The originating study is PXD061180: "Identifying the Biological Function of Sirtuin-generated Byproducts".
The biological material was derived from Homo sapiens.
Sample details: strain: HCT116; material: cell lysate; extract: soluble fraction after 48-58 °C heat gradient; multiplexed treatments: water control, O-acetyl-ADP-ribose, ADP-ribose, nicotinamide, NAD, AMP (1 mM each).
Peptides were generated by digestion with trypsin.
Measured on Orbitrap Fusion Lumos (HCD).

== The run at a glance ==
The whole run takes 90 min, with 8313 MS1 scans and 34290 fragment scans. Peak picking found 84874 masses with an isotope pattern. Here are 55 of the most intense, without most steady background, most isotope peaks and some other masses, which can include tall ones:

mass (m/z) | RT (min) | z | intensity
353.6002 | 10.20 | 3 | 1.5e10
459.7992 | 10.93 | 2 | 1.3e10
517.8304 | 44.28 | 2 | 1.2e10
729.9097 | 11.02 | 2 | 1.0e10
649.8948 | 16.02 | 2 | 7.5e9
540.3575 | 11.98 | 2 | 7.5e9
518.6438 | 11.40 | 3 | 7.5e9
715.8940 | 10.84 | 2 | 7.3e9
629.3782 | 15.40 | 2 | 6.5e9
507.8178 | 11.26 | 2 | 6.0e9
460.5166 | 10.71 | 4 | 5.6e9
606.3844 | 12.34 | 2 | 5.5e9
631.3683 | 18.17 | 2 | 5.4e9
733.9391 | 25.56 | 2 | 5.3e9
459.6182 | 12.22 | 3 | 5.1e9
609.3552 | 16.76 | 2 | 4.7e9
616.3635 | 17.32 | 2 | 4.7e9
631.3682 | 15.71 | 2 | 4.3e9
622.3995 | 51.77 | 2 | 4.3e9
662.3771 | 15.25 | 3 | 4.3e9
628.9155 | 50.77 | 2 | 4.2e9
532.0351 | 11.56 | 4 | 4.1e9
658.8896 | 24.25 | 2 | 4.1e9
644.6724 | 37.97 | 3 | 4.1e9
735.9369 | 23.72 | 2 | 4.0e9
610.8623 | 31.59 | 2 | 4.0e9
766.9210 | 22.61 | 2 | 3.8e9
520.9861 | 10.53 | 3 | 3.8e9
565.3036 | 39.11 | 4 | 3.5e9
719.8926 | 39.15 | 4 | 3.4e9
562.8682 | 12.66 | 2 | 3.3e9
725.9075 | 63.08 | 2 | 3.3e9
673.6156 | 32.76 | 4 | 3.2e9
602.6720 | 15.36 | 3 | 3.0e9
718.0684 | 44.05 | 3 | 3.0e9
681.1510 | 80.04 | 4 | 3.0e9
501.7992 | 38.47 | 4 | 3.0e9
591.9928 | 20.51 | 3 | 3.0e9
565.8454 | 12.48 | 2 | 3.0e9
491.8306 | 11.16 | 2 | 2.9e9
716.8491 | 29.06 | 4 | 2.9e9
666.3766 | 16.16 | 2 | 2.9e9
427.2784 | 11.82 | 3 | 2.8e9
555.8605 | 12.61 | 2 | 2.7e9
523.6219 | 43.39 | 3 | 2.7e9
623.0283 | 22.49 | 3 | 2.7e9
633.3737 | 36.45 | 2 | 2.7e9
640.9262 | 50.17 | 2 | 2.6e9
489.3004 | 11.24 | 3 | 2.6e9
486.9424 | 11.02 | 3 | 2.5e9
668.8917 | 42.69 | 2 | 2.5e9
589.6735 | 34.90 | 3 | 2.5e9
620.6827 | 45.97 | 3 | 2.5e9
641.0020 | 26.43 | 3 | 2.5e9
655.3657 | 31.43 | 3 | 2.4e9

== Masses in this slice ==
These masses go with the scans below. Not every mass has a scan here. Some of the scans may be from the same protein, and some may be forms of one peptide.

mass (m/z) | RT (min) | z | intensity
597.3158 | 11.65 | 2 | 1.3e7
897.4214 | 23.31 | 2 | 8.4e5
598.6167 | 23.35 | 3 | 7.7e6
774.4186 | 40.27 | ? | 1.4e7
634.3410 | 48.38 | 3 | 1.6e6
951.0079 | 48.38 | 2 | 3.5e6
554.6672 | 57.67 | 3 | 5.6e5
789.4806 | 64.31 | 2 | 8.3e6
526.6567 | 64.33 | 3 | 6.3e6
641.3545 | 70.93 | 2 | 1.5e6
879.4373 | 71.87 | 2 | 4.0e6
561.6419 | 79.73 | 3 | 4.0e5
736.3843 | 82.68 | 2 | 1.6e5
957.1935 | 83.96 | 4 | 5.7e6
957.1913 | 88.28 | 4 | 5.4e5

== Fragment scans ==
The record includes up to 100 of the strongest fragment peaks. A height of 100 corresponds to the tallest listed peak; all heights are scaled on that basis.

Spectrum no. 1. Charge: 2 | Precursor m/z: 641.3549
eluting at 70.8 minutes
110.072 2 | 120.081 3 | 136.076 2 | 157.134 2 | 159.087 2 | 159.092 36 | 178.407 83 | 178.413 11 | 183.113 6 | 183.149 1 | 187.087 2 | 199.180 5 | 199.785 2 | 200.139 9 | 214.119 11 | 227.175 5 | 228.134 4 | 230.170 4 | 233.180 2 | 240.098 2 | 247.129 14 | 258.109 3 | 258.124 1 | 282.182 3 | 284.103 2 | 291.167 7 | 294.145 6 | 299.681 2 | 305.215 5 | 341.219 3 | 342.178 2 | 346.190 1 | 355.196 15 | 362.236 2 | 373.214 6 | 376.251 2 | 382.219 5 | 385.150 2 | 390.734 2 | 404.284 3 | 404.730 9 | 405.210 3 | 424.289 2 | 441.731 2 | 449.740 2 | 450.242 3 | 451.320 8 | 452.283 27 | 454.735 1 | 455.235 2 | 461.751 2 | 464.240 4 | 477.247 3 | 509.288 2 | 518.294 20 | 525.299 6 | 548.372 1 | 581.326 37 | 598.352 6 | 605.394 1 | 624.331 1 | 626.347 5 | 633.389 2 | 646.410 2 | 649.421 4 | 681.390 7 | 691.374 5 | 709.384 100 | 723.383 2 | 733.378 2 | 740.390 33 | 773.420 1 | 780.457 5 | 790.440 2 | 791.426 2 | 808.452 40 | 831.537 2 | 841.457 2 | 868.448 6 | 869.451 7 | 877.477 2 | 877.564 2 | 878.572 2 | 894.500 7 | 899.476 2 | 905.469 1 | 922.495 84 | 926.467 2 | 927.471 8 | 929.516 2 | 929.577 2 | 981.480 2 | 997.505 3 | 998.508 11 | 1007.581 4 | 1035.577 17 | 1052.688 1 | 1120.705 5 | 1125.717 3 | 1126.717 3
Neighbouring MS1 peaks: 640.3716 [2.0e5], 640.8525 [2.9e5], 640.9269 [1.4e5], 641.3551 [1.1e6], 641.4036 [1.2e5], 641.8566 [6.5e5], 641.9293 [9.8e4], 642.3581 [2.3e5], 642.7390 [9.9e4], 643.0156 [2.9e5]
Call: (+304.21)-FEQVNLLD (0.99)
Matched peaks: 247.129 (y2); 452.283 (b1); 581.326 (b2); 709.384 (b3); 808.452 (b4); 922.495 (b5); 1035.577 (b6); 691.374 (b3-H2O); 790.440 (b4-H2O); 791.426 (b4-NH3); 905.469 (b5-NH3); 424.289 (a1); 681.390 (a3); 780.457 (a4); 894.500 (a5); 1007.581 (a6); 199.180 (internal LL-CO); 200.139 (internal QV-CO); 214.119 (internal VN); 227.175 (internal LL); 228.134 (internal QV); 240.098 (internal EQ-H2O); 258.109 (internal EQ); 341.219 (internal NLL); 342.178 (internal QVN); 120.081 (imm F); 305.215 (whole tag)

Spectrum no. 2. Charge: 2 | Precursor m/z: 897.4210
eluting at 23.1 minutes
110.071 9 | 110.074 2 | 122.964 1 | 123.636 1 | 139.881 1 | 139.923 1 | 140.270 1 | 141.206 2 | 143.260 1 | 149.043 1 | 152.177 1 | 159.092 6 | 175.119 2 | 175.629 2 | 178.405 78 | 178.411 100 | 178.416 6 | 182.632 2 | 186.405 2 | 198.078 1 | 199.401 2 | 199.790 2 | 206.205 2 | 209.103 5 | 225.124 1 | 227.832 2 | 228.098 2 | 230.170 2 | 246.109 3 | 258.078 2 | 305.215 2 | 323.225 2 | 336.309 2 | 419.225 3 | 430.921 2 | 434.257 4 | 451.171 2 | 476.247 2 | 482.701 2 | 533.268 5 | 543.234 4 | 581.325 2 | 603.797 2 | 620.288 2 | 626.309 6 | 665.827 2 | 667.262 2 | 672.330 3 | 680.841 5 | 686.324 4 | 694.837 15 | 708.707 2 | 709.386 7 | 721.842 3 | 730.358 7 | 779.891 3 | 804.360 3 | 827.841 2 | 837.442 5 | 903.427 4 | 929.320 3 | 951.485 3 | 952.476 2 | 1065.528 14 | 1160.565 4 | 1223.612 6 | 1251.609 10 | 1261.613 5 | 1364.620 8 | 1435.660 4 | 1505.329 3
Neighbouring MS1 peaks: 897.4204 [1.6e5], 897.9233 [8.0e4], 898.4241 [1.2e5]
Call: (+304.21)-EFQQNNWHAVGC(+57.02) (0.99)
Matched peaks: 543.234 (y5); 434.257 (b1); 581.325 (b2); 709.386 (b3); 837.442 (b4); 951.485 (b5); 1065.528 (b6); 1251.609 (b7); 694.837 (b8 2+); 730.358 (b9 2+); 779.891 (b10 2+); 686.324 (b8-NH3 2+); 721.842 (b9-NH3 2+); 1223.612 (a7); 110.071 (imm H); 159.092 (imm W); 305.215 (whole tag)

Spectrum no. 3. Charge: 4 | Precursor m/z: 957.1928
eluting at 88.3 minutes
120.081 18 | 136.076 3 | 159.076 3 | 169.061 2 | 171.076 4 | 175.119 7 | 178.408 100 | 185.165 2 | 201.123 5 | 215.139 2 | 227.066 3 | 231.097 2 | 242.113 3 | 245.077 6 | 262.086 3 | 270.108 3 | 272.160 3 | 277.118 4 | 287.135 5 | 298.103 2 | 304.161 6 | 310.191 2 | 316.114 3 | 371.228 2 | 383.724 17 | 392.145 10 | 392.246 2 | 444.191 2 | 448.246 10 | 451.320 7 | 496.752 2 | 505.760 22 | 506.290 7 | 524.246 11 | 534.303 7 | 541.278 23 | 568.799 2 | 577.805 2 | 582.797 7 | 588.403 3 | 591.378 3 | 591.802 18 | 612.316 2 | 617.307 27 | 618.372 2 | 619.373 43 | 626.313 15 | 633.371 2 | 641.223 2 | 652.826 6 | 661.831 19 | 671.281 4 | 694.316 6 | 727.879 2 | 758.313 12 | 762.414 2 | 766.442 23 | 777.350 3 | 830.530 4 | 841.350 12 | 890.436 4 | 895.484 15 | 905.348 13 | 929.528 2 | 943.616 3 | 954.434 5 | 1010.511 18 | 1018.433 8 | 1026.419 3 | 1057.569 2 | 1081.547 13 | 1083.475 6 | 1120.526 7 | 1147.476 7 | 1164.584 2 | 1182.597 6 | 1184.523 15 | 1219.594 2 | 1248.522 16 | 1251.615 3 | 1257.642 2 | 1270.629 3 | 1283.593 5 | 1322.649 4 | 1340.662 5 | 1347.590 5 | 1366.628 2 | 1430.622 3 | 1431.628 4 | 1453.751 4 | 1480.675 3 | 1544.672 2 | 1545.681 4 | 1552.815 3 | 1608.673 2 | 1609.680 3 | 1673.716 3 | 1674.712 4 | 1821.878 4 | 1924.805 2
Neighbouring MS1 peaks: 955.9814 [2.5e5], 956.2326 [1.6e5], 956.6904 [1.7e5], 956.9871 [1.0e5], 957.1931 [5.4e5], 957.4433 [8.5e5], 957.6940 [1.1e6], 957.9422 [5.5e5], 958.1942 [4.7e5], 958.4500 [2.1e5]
Call: (+304.21)-SNLFEDATSALVTGQSYENM(+15.99)VTEIMSM(+31.99)GYER (0.60) or (+304.21)-SNLFEDATSALVTGQSYENM(+15.99)VTEIM(+31.99)SMGYER (0.30)
These differ only in where the modification sits.
Matched peaks for the first candidate: 175.119 (y1); 304.161 (y2); 524.246 (y4); 905.348 (y7); 1018.433 (y8); 1147.476 (y9); 1248.522 (y10); 1347.590 (y11); 1608.673 (y13); 392.246 (b1); 506.290 (b2); 619.373 (b3); 766.442 (b4); 895.484 (b5); 1010.511 (b6); 1081.547 (b7); 1182.597 (b8); 1340.662 (b10); 1453.751 (b11); 1552.815 (b12); 287.135 (y2-NH3); 1430.622 (y12-CH4SO); 1544.672 (y13-CH4SO); 1673.716 (y14-CH4SO); 1164.584 (b8-H2O); 1251.615 (b9-H2O); 1322.649 (b10-H2O); 591.378 (a3); 272.160 (internal SAL); 298.103 (internal EDA-H2O); 316.114 (internal EDA); 371.228 (internal SALV); 392.145 (internal FED); 120.081 (imm F); 136.076 (imm Y); 1431.628 (y12-CH4SO 13C); 1545.681 (y13-CH4SO 13C); 1609.680 (y13 13C); 1674.712 (y14-CH4SO 13C)

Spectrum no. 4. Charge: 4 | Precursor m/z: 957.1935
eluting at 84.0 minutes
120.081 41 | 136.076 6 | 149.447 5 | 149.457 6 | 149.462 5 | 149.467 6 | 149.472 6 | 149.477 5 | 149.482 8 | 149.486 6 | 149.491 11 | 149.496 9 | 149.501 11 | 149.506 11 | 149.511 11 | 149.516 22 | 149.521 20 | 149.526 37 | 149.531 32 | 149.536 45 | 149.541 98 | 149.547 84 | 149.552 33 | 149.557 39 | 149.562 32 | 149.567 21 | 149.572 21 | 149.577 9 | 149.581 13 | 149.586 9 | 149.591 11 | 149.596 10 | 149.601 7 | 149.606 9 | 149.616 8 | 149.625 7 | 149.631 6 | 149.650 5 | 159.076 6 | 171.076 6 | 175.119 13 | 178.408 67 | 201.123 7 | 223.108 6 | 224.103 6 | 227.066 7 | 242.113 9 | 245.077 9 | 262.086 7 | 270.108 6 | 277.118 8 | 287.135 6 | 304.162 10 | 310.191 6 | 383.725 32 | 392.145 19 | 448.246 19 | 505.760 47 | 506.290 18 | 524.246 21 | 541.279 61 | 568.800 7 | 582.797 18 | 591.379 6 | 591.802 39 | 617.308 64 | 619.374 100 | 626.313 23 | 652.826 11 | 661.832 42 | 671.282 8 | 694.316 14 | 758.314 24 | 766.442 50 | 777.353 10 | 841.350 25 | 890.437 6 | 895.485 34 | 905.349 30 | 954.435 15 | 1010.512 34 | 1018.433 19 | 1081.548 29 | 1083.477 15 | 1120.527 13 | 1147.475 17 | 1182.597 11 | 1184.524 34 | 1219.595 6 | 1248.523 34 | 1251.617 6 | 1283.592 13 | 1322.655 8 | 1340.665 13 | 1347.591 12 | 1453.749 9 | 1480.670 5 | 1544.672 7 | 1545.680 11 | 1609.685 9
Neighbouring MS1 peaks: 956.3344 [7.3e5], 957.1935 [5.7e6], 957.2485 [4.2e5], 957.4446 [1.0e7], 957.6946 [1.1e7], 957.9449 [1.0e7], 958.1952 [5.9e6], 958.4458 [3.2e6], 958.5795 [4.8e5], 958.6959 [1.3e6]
Call: (+304.21)-SNLFEDATSALVTGQSYENM(+15.99)VTEIMSM(+31.99)GYER (0.60) or (+304.21)-SNLFEDATSALVTGQSYENM(+15.99)VTEIM(+31.99)SMGYER (0.25)
These differ only in where the modification sits.
Matched peaks for the first candidate: 175.119 (y1); 304.162 (y2); 524.246 (y4); 905.349 (y7); 1018.433 (y8); 1147.475 (y9); 1248.523 (y10); 1347.591 (y11); 506.290 (b2); 619.374 (b3); 766.442 (b4); 895.485 (b5); 1010.512 (b6); 1081.548 (b7); 1182.597 (b8); 1340.665 (b10); 1453.749 (b11); 287.135 (y2-NH3); 1544.672 (y13-CH4SO); 1251.617 (b9-H2O); 1322.655 (b10-H2O); 591.379 (a3); 392.145 (internal FED); 120.081 (imm F); 136.076 (imm Y); 1545.680 (y13-CH4SO 13C)

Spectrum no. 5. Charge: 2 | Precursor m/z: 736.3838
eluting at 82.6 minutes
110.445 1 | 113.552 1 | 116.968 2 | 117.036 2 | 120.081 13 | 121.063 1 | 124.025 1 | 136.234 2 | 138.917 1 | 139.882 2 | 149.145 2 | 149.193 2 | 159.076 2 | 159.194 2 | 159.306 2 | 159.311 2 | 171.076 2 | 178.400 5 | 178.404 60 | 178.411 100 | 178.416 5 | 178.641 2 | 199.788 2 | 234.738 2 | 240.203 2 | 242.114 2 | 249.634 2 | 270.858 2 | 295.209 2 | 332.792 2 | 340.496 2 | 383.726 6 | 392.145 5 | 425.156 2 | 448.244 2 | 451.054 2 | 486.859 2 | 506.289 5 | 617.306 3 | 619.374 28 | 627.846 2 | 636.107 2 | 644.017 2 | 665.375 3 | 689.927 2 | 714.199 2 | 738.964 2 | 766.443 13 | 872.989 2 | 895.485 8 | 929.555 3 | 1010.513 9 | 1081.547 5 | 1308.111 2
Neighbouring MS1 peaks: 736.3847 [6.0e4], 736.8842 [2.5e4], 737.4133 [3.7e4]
Call: (+304.21)-SNLFEDATSAL (0.99)
Matched peaks: 506.289 (b2); 619.374 (b3); 766.443 (b4); 895.485 (b5); 1010.513 (b6); 1081.547 (b7); 392.145 (internal FED); 120.081 (imm F)

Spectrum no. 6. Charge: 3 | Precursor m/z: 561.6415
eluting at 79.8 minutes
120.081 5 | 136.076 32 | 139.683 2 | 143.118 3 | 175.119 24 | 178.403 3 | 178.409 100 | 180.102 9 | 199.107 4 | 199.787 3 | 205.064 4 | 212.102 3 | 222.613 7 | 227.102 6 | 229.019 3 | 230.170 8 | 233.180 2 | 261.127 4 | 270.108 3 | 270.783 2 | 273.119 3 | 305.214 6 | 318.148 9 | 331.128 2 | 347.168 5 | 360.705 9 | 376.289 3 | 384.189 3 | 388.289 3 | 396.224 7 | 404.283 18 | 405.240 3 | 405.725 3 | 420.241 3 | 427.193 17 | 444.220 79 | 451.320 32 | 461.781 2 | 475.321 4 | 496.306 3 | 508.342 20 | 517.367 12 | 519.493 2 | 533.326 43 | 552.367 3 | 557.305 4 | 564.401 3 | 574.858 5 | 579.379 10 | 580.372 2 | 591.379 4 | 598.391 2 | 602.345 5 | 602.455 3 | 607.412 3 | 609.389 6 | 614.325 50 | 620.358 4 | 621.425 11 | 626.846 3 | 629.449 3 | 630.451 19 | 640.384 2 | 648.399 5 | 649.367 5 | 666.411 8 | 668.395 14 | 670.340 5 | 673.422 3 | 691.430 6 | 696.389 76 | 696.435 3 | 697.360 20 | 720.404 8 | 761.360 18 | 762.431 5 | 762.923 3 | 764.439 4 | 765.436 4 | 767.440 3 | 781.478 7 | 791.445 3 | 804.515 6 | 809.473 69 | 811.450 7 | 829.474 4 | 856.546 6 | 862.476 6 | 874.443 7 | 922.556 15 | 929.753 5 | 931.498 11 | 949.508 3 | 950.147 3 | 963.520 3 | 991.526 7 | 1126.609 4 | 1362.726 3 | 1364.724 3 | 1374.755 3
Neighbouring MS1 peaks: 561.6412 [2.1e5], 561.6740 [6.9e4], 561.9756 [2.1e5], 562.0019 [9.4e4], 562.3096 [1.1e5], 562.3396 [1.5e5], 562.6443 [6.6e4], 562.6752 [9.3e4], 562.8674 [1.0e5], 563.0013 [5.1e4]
Call: (+304.21)-VEYLLM(+15.99)GIPGDR (0.99)
Matched peaks: 175.119 (y1); 347.168 (y3); 444.220 (y4); 222.613 (y4 2+); 557.305 (y5); 614.325 (y6); 761.360 (y7); 874.443 (y8); 404.283 (b1); 533.326 (b2); 696.389 (b3); 809.473 (b4); 922.556 (b5); 1126.609 (b7); 273.119 (y2-NH3); 427.193 (y4-NH3); 697.360 (y7-CH4SO); 376.289 (a1); 668.395 (a3); 781.478 (a4); 205.064 (internal M(+15.99)G); 261.127 (internal LM(+15.99)); 270.108 (internal PGD); 318.148 (internal LM(+15.99)G); 136.076 (imm Y); 305.214 (whole tag)

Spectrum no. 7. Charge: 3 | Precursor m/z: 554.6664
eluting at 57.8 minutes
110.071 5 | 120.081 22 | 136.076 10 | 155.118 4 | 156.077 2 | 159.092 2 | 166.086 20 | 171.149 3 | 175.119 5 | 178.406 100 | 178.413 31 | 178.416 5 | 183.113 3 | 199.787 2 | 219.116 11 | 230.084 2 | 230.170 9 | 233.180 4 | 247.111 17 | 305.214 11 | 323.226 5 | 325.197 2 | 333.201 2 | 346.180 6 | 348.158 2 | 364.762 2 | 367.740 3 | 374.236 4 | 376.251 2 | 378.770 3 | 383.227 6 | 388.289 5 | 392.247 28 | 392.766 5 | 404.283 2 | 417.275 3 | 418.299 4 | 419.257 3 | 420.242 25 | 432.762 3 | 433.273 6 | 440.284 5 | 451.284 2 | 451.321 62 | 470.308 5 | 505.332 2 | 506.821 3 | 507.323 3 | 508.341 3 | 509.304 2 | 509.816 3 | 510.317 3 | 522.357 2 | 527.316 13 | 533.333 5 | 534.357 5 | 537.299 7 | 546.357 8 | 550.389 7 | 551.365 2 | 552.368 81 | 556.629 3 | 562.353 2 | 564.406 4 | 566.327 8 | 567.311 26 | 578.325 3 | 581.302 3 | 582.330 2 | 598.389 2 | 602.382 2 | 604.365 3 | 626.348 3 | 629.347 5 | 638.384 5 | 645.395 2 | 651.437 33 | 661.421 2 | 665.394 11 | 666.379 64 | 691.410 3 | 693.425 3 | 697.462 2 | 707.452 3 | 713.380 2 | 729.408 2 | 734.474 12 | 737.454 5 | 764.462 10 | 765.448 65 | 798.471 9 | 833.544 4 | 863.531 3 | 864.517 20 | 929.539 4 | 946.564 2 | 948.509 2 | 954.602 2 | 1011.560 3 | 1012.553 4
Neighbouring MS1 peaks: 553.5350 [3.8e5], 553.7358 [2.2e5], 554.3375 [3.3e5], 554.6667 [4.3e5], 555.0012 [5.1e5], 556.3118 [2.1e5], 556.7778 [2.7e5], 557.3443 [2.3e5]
Call: (+304.21)-N(+0.98)FVVVM(+15.99)VTK(+304.21) (0.99)
Matched peaks: 451.321 (y1); 552.368 (y2); 651.437 (y3); 798.471 (y4); 420.242 (b1); 567.311 (b2); 666.379 (b3); 765.448 (b4); 864.517 (b5); 1011.560 (b6); 534.357 (y2-H2O); 734.474 (y4-CH4SO); 833.544 (y5-CH4SO); 392.247 (a1); 638.384 (a3); 737.454 (a4); 533.333 (parent-CH4SO 3+); 219.116 (internal VM(+15.99)-CO); 247.111 (internal VM(+15.99)); 346.180 (internal VVM(+15.99)); 348.158 (internal M(+15.99)VT); 120.081 (imm F); 305.214 (whole tag)

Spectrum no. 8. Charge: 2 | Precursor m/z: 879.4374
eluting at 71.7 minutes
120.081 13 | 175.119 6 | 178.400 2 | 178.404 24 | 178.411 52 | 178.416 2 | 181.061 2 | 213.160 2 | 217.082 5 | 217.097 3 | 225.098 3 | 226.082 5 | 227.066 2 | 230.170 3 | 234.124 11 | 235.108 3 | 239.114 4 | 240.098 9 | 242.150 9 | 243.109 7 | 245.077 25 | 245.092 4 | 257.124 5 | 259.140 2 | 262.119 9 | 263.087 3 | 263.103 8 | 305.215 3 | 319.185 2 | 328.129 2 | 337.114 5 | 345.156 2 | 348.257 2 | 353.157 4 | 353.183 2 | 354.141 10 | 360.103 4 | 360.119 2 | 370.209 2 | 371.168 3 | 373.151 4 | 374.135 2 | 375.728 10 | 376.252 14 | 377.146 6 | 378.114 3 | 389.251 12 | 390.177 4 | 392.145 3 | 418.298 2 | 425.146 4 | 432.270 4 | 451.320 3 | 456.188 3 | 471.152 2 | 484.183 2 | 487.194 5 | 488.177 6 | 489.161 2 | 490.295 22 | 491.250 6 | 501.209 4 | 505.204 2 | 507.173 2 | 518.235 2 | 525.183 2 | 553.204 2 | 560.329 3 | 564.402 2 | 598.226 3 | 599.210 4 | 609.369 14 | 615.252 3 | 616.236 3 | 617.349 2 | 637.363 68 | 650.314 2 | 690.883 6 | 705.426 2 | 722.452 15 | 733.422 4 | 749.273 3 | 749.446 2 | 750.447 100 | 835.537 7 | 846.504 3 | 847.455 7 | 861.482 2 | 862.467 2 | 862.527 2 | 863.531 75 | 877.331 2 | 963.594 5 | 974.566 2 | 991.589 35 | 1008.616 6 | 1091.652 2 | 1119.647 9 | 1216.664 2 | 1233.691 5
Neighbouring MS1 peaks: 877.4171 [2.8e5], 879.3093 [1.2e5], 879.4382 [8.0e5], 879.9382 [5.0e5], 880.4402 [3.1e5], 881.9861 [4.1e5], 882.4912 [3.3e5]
Call: (+304.21)-ANFLLQQNFDED (0.99)
Matched peaks: 263.087 (y2); 378.114 (y3); 525.183 (y4); 376.252 (b1); 490.295 (b2); 637.363 (b3); 750.447 (b4); 863.531 (b5); 991.589 (b6); 1119.647 (b7); 1233.691 (b8); 245.077 (y2-H2O); 360.103 (y3-H2O); 507.173 (y4-H2O); 749.273 (y6-H2O); 877.331 (y7-H2O); 733.422 (b4-NH3); 846.504 (b5-NH3); 974.566 (b6-NH3); 1216.664 (b8-NH3); 348.257 (a1); 609.369 (a3); 722.452 (a4); 835.537 (a5); 963.594 (a6); 1091.652 (a7); 234.124 (internal NF-CO); 235.108 (internal FD-CO); 242.150 (internal LQ); 243.109 (internal QN); 257.124 (internal QQ); 262.119 (internal NF); 263.103 (internal FD); 370.209 (internal LQQ); 371.168 (internal QQN); 374.135 (internal FDE-H2O); 377.146 (internal NFD); 390.177 (internal QNF); 392.145 (internal FDE); 505.204 (internal QNFD); 518.235 (internal QQNF); 120.081 (imm F); 305.215 (whole tag)

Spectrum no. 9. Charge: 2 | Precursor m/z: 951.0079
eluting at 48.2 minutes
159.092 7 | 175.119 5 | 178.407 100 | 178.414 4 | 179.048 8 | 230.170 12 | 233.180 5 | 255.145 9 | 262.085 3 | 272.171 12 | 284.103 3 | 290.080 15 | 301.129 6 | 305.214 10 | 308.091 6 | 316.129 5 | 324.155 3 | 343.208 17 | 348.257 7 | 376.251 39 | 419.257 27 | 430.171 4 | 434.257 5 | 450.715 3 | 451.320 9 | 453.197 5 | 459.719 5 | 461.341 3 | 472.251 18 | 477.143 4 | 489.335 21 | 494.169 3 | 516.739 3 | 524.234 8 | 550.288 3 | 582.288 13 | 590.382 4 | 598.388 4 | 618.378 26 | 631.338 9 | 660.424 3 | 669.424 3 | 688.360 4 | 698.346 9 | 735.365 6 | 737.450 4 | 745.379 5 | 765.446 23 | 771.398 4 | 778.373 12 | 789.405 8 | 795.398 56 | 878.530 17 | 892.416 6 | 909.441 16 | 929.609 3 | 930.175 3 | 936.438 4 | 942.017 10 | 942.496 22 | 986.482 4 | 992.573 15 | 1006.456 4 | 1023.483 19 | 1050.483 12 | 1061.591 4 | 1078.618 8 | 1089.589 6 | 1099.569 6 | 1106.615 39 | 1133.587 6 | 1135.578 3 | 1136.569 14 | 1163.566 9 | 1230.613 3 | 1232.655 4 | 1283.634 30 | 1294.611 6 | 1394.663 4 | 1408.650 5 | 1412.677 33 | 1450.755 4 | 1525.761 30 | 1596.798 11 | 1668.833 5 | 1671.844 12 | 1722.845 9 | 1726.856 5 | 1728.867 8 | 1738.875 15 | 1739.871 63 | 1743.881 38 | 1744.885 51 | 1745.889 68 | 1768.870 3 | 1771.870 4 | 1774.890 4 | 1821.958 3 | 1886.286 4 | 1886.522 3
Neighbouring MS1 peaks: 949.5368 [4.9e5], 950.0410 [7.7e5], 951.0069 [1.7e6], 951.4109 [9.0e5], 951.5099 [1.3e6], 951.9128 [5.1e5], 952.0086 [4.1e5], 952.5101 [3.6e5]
Call: (+304.21)-AIEFLNNPPEEAPR (0.99)
Matched peaks: 175.119 (y1); 272.171 (y2); 343.208 (y3); 472.251 (y4); 698.346 (y6); 795.398 (y7); 909.441 (y8); 1023.483 (y9); 1136.569 (y10); 1283.634 (y11); 1412.677 (y12); 1525.761 (y13); 376.251 (b1); 489.335 (b2); 618.378 (b3); 765.446 (b4); 878.530 (b5); 992.573 (b6); 1106.615 (b7); 255.145 (y2-NH3); 778.373 (y7-NH3); 892.416 (y8-NH3); 1006.456 (y9-NH3); 1394.663 (y12-H2O); 1089.589 (b7-NH3); 348.257 (a1); 461.341 (a2); 590.382 (a3); 737.450 (a4); 1078.618 (a7); 942.496 (parent-NH3 2+); 324.155 (internal PPE); 453.197 (internal PPEE); 524.234 (internal PPEEA); 305.214 (whole tag)

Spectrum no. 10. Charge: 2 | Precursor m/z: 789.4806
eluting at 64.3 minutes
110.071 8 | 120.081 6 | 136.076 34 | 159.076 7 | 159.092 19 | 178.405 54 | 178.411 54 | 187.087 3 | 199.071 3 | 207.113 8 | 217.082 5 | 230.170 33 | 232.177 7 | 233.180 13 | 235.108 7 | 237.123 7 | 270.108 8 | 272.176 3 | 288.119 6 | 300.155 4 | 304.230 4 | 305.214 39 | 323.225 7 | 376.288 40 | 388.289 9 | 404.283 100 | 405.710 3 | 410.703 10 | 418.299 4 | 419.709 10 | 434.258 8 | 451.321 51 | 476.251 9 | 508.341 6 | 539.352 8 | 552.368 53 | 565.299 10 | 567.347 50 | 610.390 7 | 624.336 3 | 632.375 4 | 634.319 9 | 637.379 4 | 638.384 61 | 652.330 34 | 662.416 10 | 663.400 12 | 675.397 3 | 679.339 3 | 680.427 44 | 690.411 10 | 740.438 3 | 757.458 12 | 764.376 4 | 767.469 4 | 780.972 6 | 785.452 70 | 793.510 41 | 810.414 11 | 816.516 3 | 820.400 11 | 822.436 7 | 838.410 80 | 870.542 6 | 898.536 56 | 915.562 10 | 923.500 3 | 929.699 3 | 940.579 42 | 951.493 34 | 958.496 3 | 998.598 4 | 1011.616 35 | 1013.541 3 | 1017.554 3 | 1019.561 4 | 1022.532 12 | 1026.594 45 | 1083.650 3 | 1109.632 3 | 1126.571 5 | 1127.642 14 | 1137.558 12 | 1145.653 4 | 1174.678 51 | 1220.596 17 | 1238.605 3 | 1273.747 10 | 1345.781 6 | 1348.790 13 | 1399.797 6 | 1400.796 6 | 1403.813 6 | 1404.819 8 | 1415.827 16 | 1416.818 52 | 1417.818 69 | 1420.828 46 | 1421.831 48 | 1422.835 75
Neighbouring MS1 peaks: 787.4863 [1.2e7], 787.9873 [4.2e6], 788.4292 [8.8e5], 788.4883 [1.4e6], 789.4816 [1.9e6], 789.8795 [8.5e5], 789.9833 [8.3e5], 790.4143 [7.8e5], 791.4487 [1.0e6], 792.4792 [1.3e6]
Call: (+304.21)-VYAFLQTK(+304.21) (0.99)
Matched peaks: 451.321 (y1); 552.368 (y2); 680.427 (y3); 793.510 (y4); 940.579 (y5); 1011.616 (y6); 1174.678 (y7); 404.283 (b1); 567.347 (b2); 638.384 (b3); 785.452 (b4); 898.536 (b5); 1026.594 (b6); 1127.642 (b7); 662.416 (y3-H2O); 663.400 (y3-NH3); 1109.632 (b7-H2O); 376.288 (a1); 539.352 (a2); 610.390 (a3); 757.458 (a4); 870.542 (a5); 998.598 (a6); 780.972 (parent-NH3 2+); 207.113 (internal YA-CO); 235.108 (internal YA); 120.081 (imm F); 136.076 (imm Y); 305.214 (whole tag)

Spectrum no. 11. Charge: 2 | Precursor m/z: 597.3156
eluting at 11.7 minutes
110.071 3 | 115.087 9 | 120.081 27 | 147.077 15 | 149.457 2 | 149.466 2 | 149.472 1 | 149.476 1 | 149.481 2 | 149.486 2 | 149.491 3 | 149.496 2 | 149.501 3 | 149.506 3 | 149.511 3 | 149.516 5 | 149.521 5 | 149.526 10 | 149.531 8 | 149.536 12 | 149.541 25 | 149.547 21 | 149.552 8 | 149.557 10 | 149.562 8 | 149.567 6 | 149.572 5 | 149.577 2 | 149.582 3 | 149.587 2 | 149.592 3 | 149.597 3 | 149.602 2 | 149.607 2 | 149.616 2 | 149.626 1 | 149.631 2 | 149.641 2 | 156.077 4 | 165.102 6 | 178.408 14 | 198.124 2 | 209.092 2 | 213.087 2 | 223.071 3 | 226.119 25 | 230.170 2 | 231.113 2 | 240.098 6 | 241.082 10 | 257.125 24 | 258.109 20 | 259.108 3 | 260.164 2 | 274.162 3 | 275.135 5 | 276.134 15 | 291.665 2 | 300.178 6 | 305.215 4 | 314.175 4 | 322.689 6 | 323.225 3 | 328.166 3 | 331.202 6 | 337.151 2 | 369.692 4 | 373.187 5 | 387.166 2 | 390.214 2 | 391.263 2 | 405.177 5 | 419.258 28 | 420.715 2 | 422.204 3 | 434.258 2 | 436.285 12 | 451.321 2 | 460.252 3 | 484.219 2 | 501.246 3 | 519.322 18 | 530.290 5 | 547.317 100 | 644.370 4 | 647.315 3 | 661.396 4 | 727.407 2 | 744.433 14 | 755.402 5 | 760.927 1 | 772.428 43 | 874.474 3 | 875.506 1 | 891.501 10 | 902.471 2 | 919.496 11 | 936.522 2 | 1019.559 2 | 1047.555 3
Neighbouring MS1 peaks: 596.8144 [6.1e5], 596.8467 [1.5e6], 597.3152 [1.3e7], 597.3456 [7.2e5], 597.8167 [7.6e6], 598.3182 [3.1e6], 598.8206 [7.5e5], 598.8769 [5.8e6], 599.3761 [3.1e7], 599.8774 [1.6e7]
Call: (+304.21)-NQPQFQQ (0.99)
Matched peaks: 147.077 (y1); 275.135 (y2); 422.204 (y3); 647.315 (y5); 419.258 (b1); 547.317 (b2); 644.370 (b3); 772.428 (b4); 919.496 (b5); 1047.555 (b6); 257.125 (y2-H2O); 258.109 (y2-NH3); 405.177 (y3-NH3); 530.290 (b2-NH3); 755.402 (b4-NH3); 902.471 (b5-NH3); 391.263 (a1); 519.322 (a2); 744.433 (a4); 891.501 (a5); 1019.559 (a6); 198.124 (internal QP-CO); 226.119 (internal QP); 276.134 (internal QF); 373.187 (internal PQF); 501.246 (internal QPQF); 120.081 (imm F); 305.215 (whole tag)

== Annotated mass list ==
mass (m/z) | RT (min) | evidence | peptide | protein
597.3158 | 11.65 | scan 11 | (+304.21)-NQPQFQQ | RAD23B
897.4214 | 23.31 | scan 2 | (+304.21)-EFQQNNWHAVGC(+57.02) | MAT2B
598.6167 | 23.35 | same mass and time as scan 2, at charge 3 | (+304.21)-EFQQNNWHAVGC(+57.02) | MAT2B
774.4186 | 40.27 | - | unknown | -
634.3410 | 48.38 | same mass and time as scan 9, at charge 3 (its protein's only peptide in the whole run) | (+304.21)-AIEFLNNPPEEAPR | LARP7 (rests on one peptide)
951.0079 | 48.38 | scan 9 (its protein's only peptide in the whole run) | (+304.21)-AIEFLNNPPEEAPR | LARP7 (rests on one peptide)
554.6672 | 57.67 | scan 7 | (+304.21)-N(+0.98)FVVVM(+15.99)VTK(+304.21) | RAD23B (or a close relative)
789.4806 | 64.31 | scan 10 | (+304.21)-VYAFLQTK(+304.21) | AK3
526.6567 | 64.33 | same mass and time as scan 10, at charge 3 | (+304.21)-VYAFLQTK(+304.21) | AK3
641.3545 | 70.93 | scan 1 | (+304.21)-FEQVNLLD | MAT2B
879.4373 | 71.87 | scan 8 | (+304.21)-ANFLLQQNFDED | RAD23B
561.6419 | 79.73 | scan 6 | (+304.21)-VEYLLM(+15.99)GIPGDR | RAD23B
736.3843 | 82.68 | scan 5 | (+304.21)-SNLFEDATSAL | RAD23B
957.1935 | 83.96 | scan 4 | (+304.21)-SNLFEDATSALVTGQSYENM(+15.99)VTEIMSM(+31.99)GYER (site uncertain) | RAD23B
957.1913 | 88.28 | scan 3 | (+304.21)-SNLFEDATSALVTGQSYENM(+15.99)VTEIMSM(+31.99)GYER (site uncertain) | RAD23B

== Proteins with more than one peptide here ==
- Scans 1 and 2: 2 peptides of Methionine adenosyltransferase 2 subunit beta (MAT2B, Q9NZL9). These scans cover residues 47-58 and 67-74 of its 334 residues.
- Scans 3, 4, 5, 6, 7, 8 and 11: 6 peptides of UV excision repair protein RAD23 homolog B (RAD23B, P54727). These scans cover residues 68-76, 174-204, 222-233, 281-287 and 398-409 of its 409 residues. 1 of the peptides could also come from a close relative.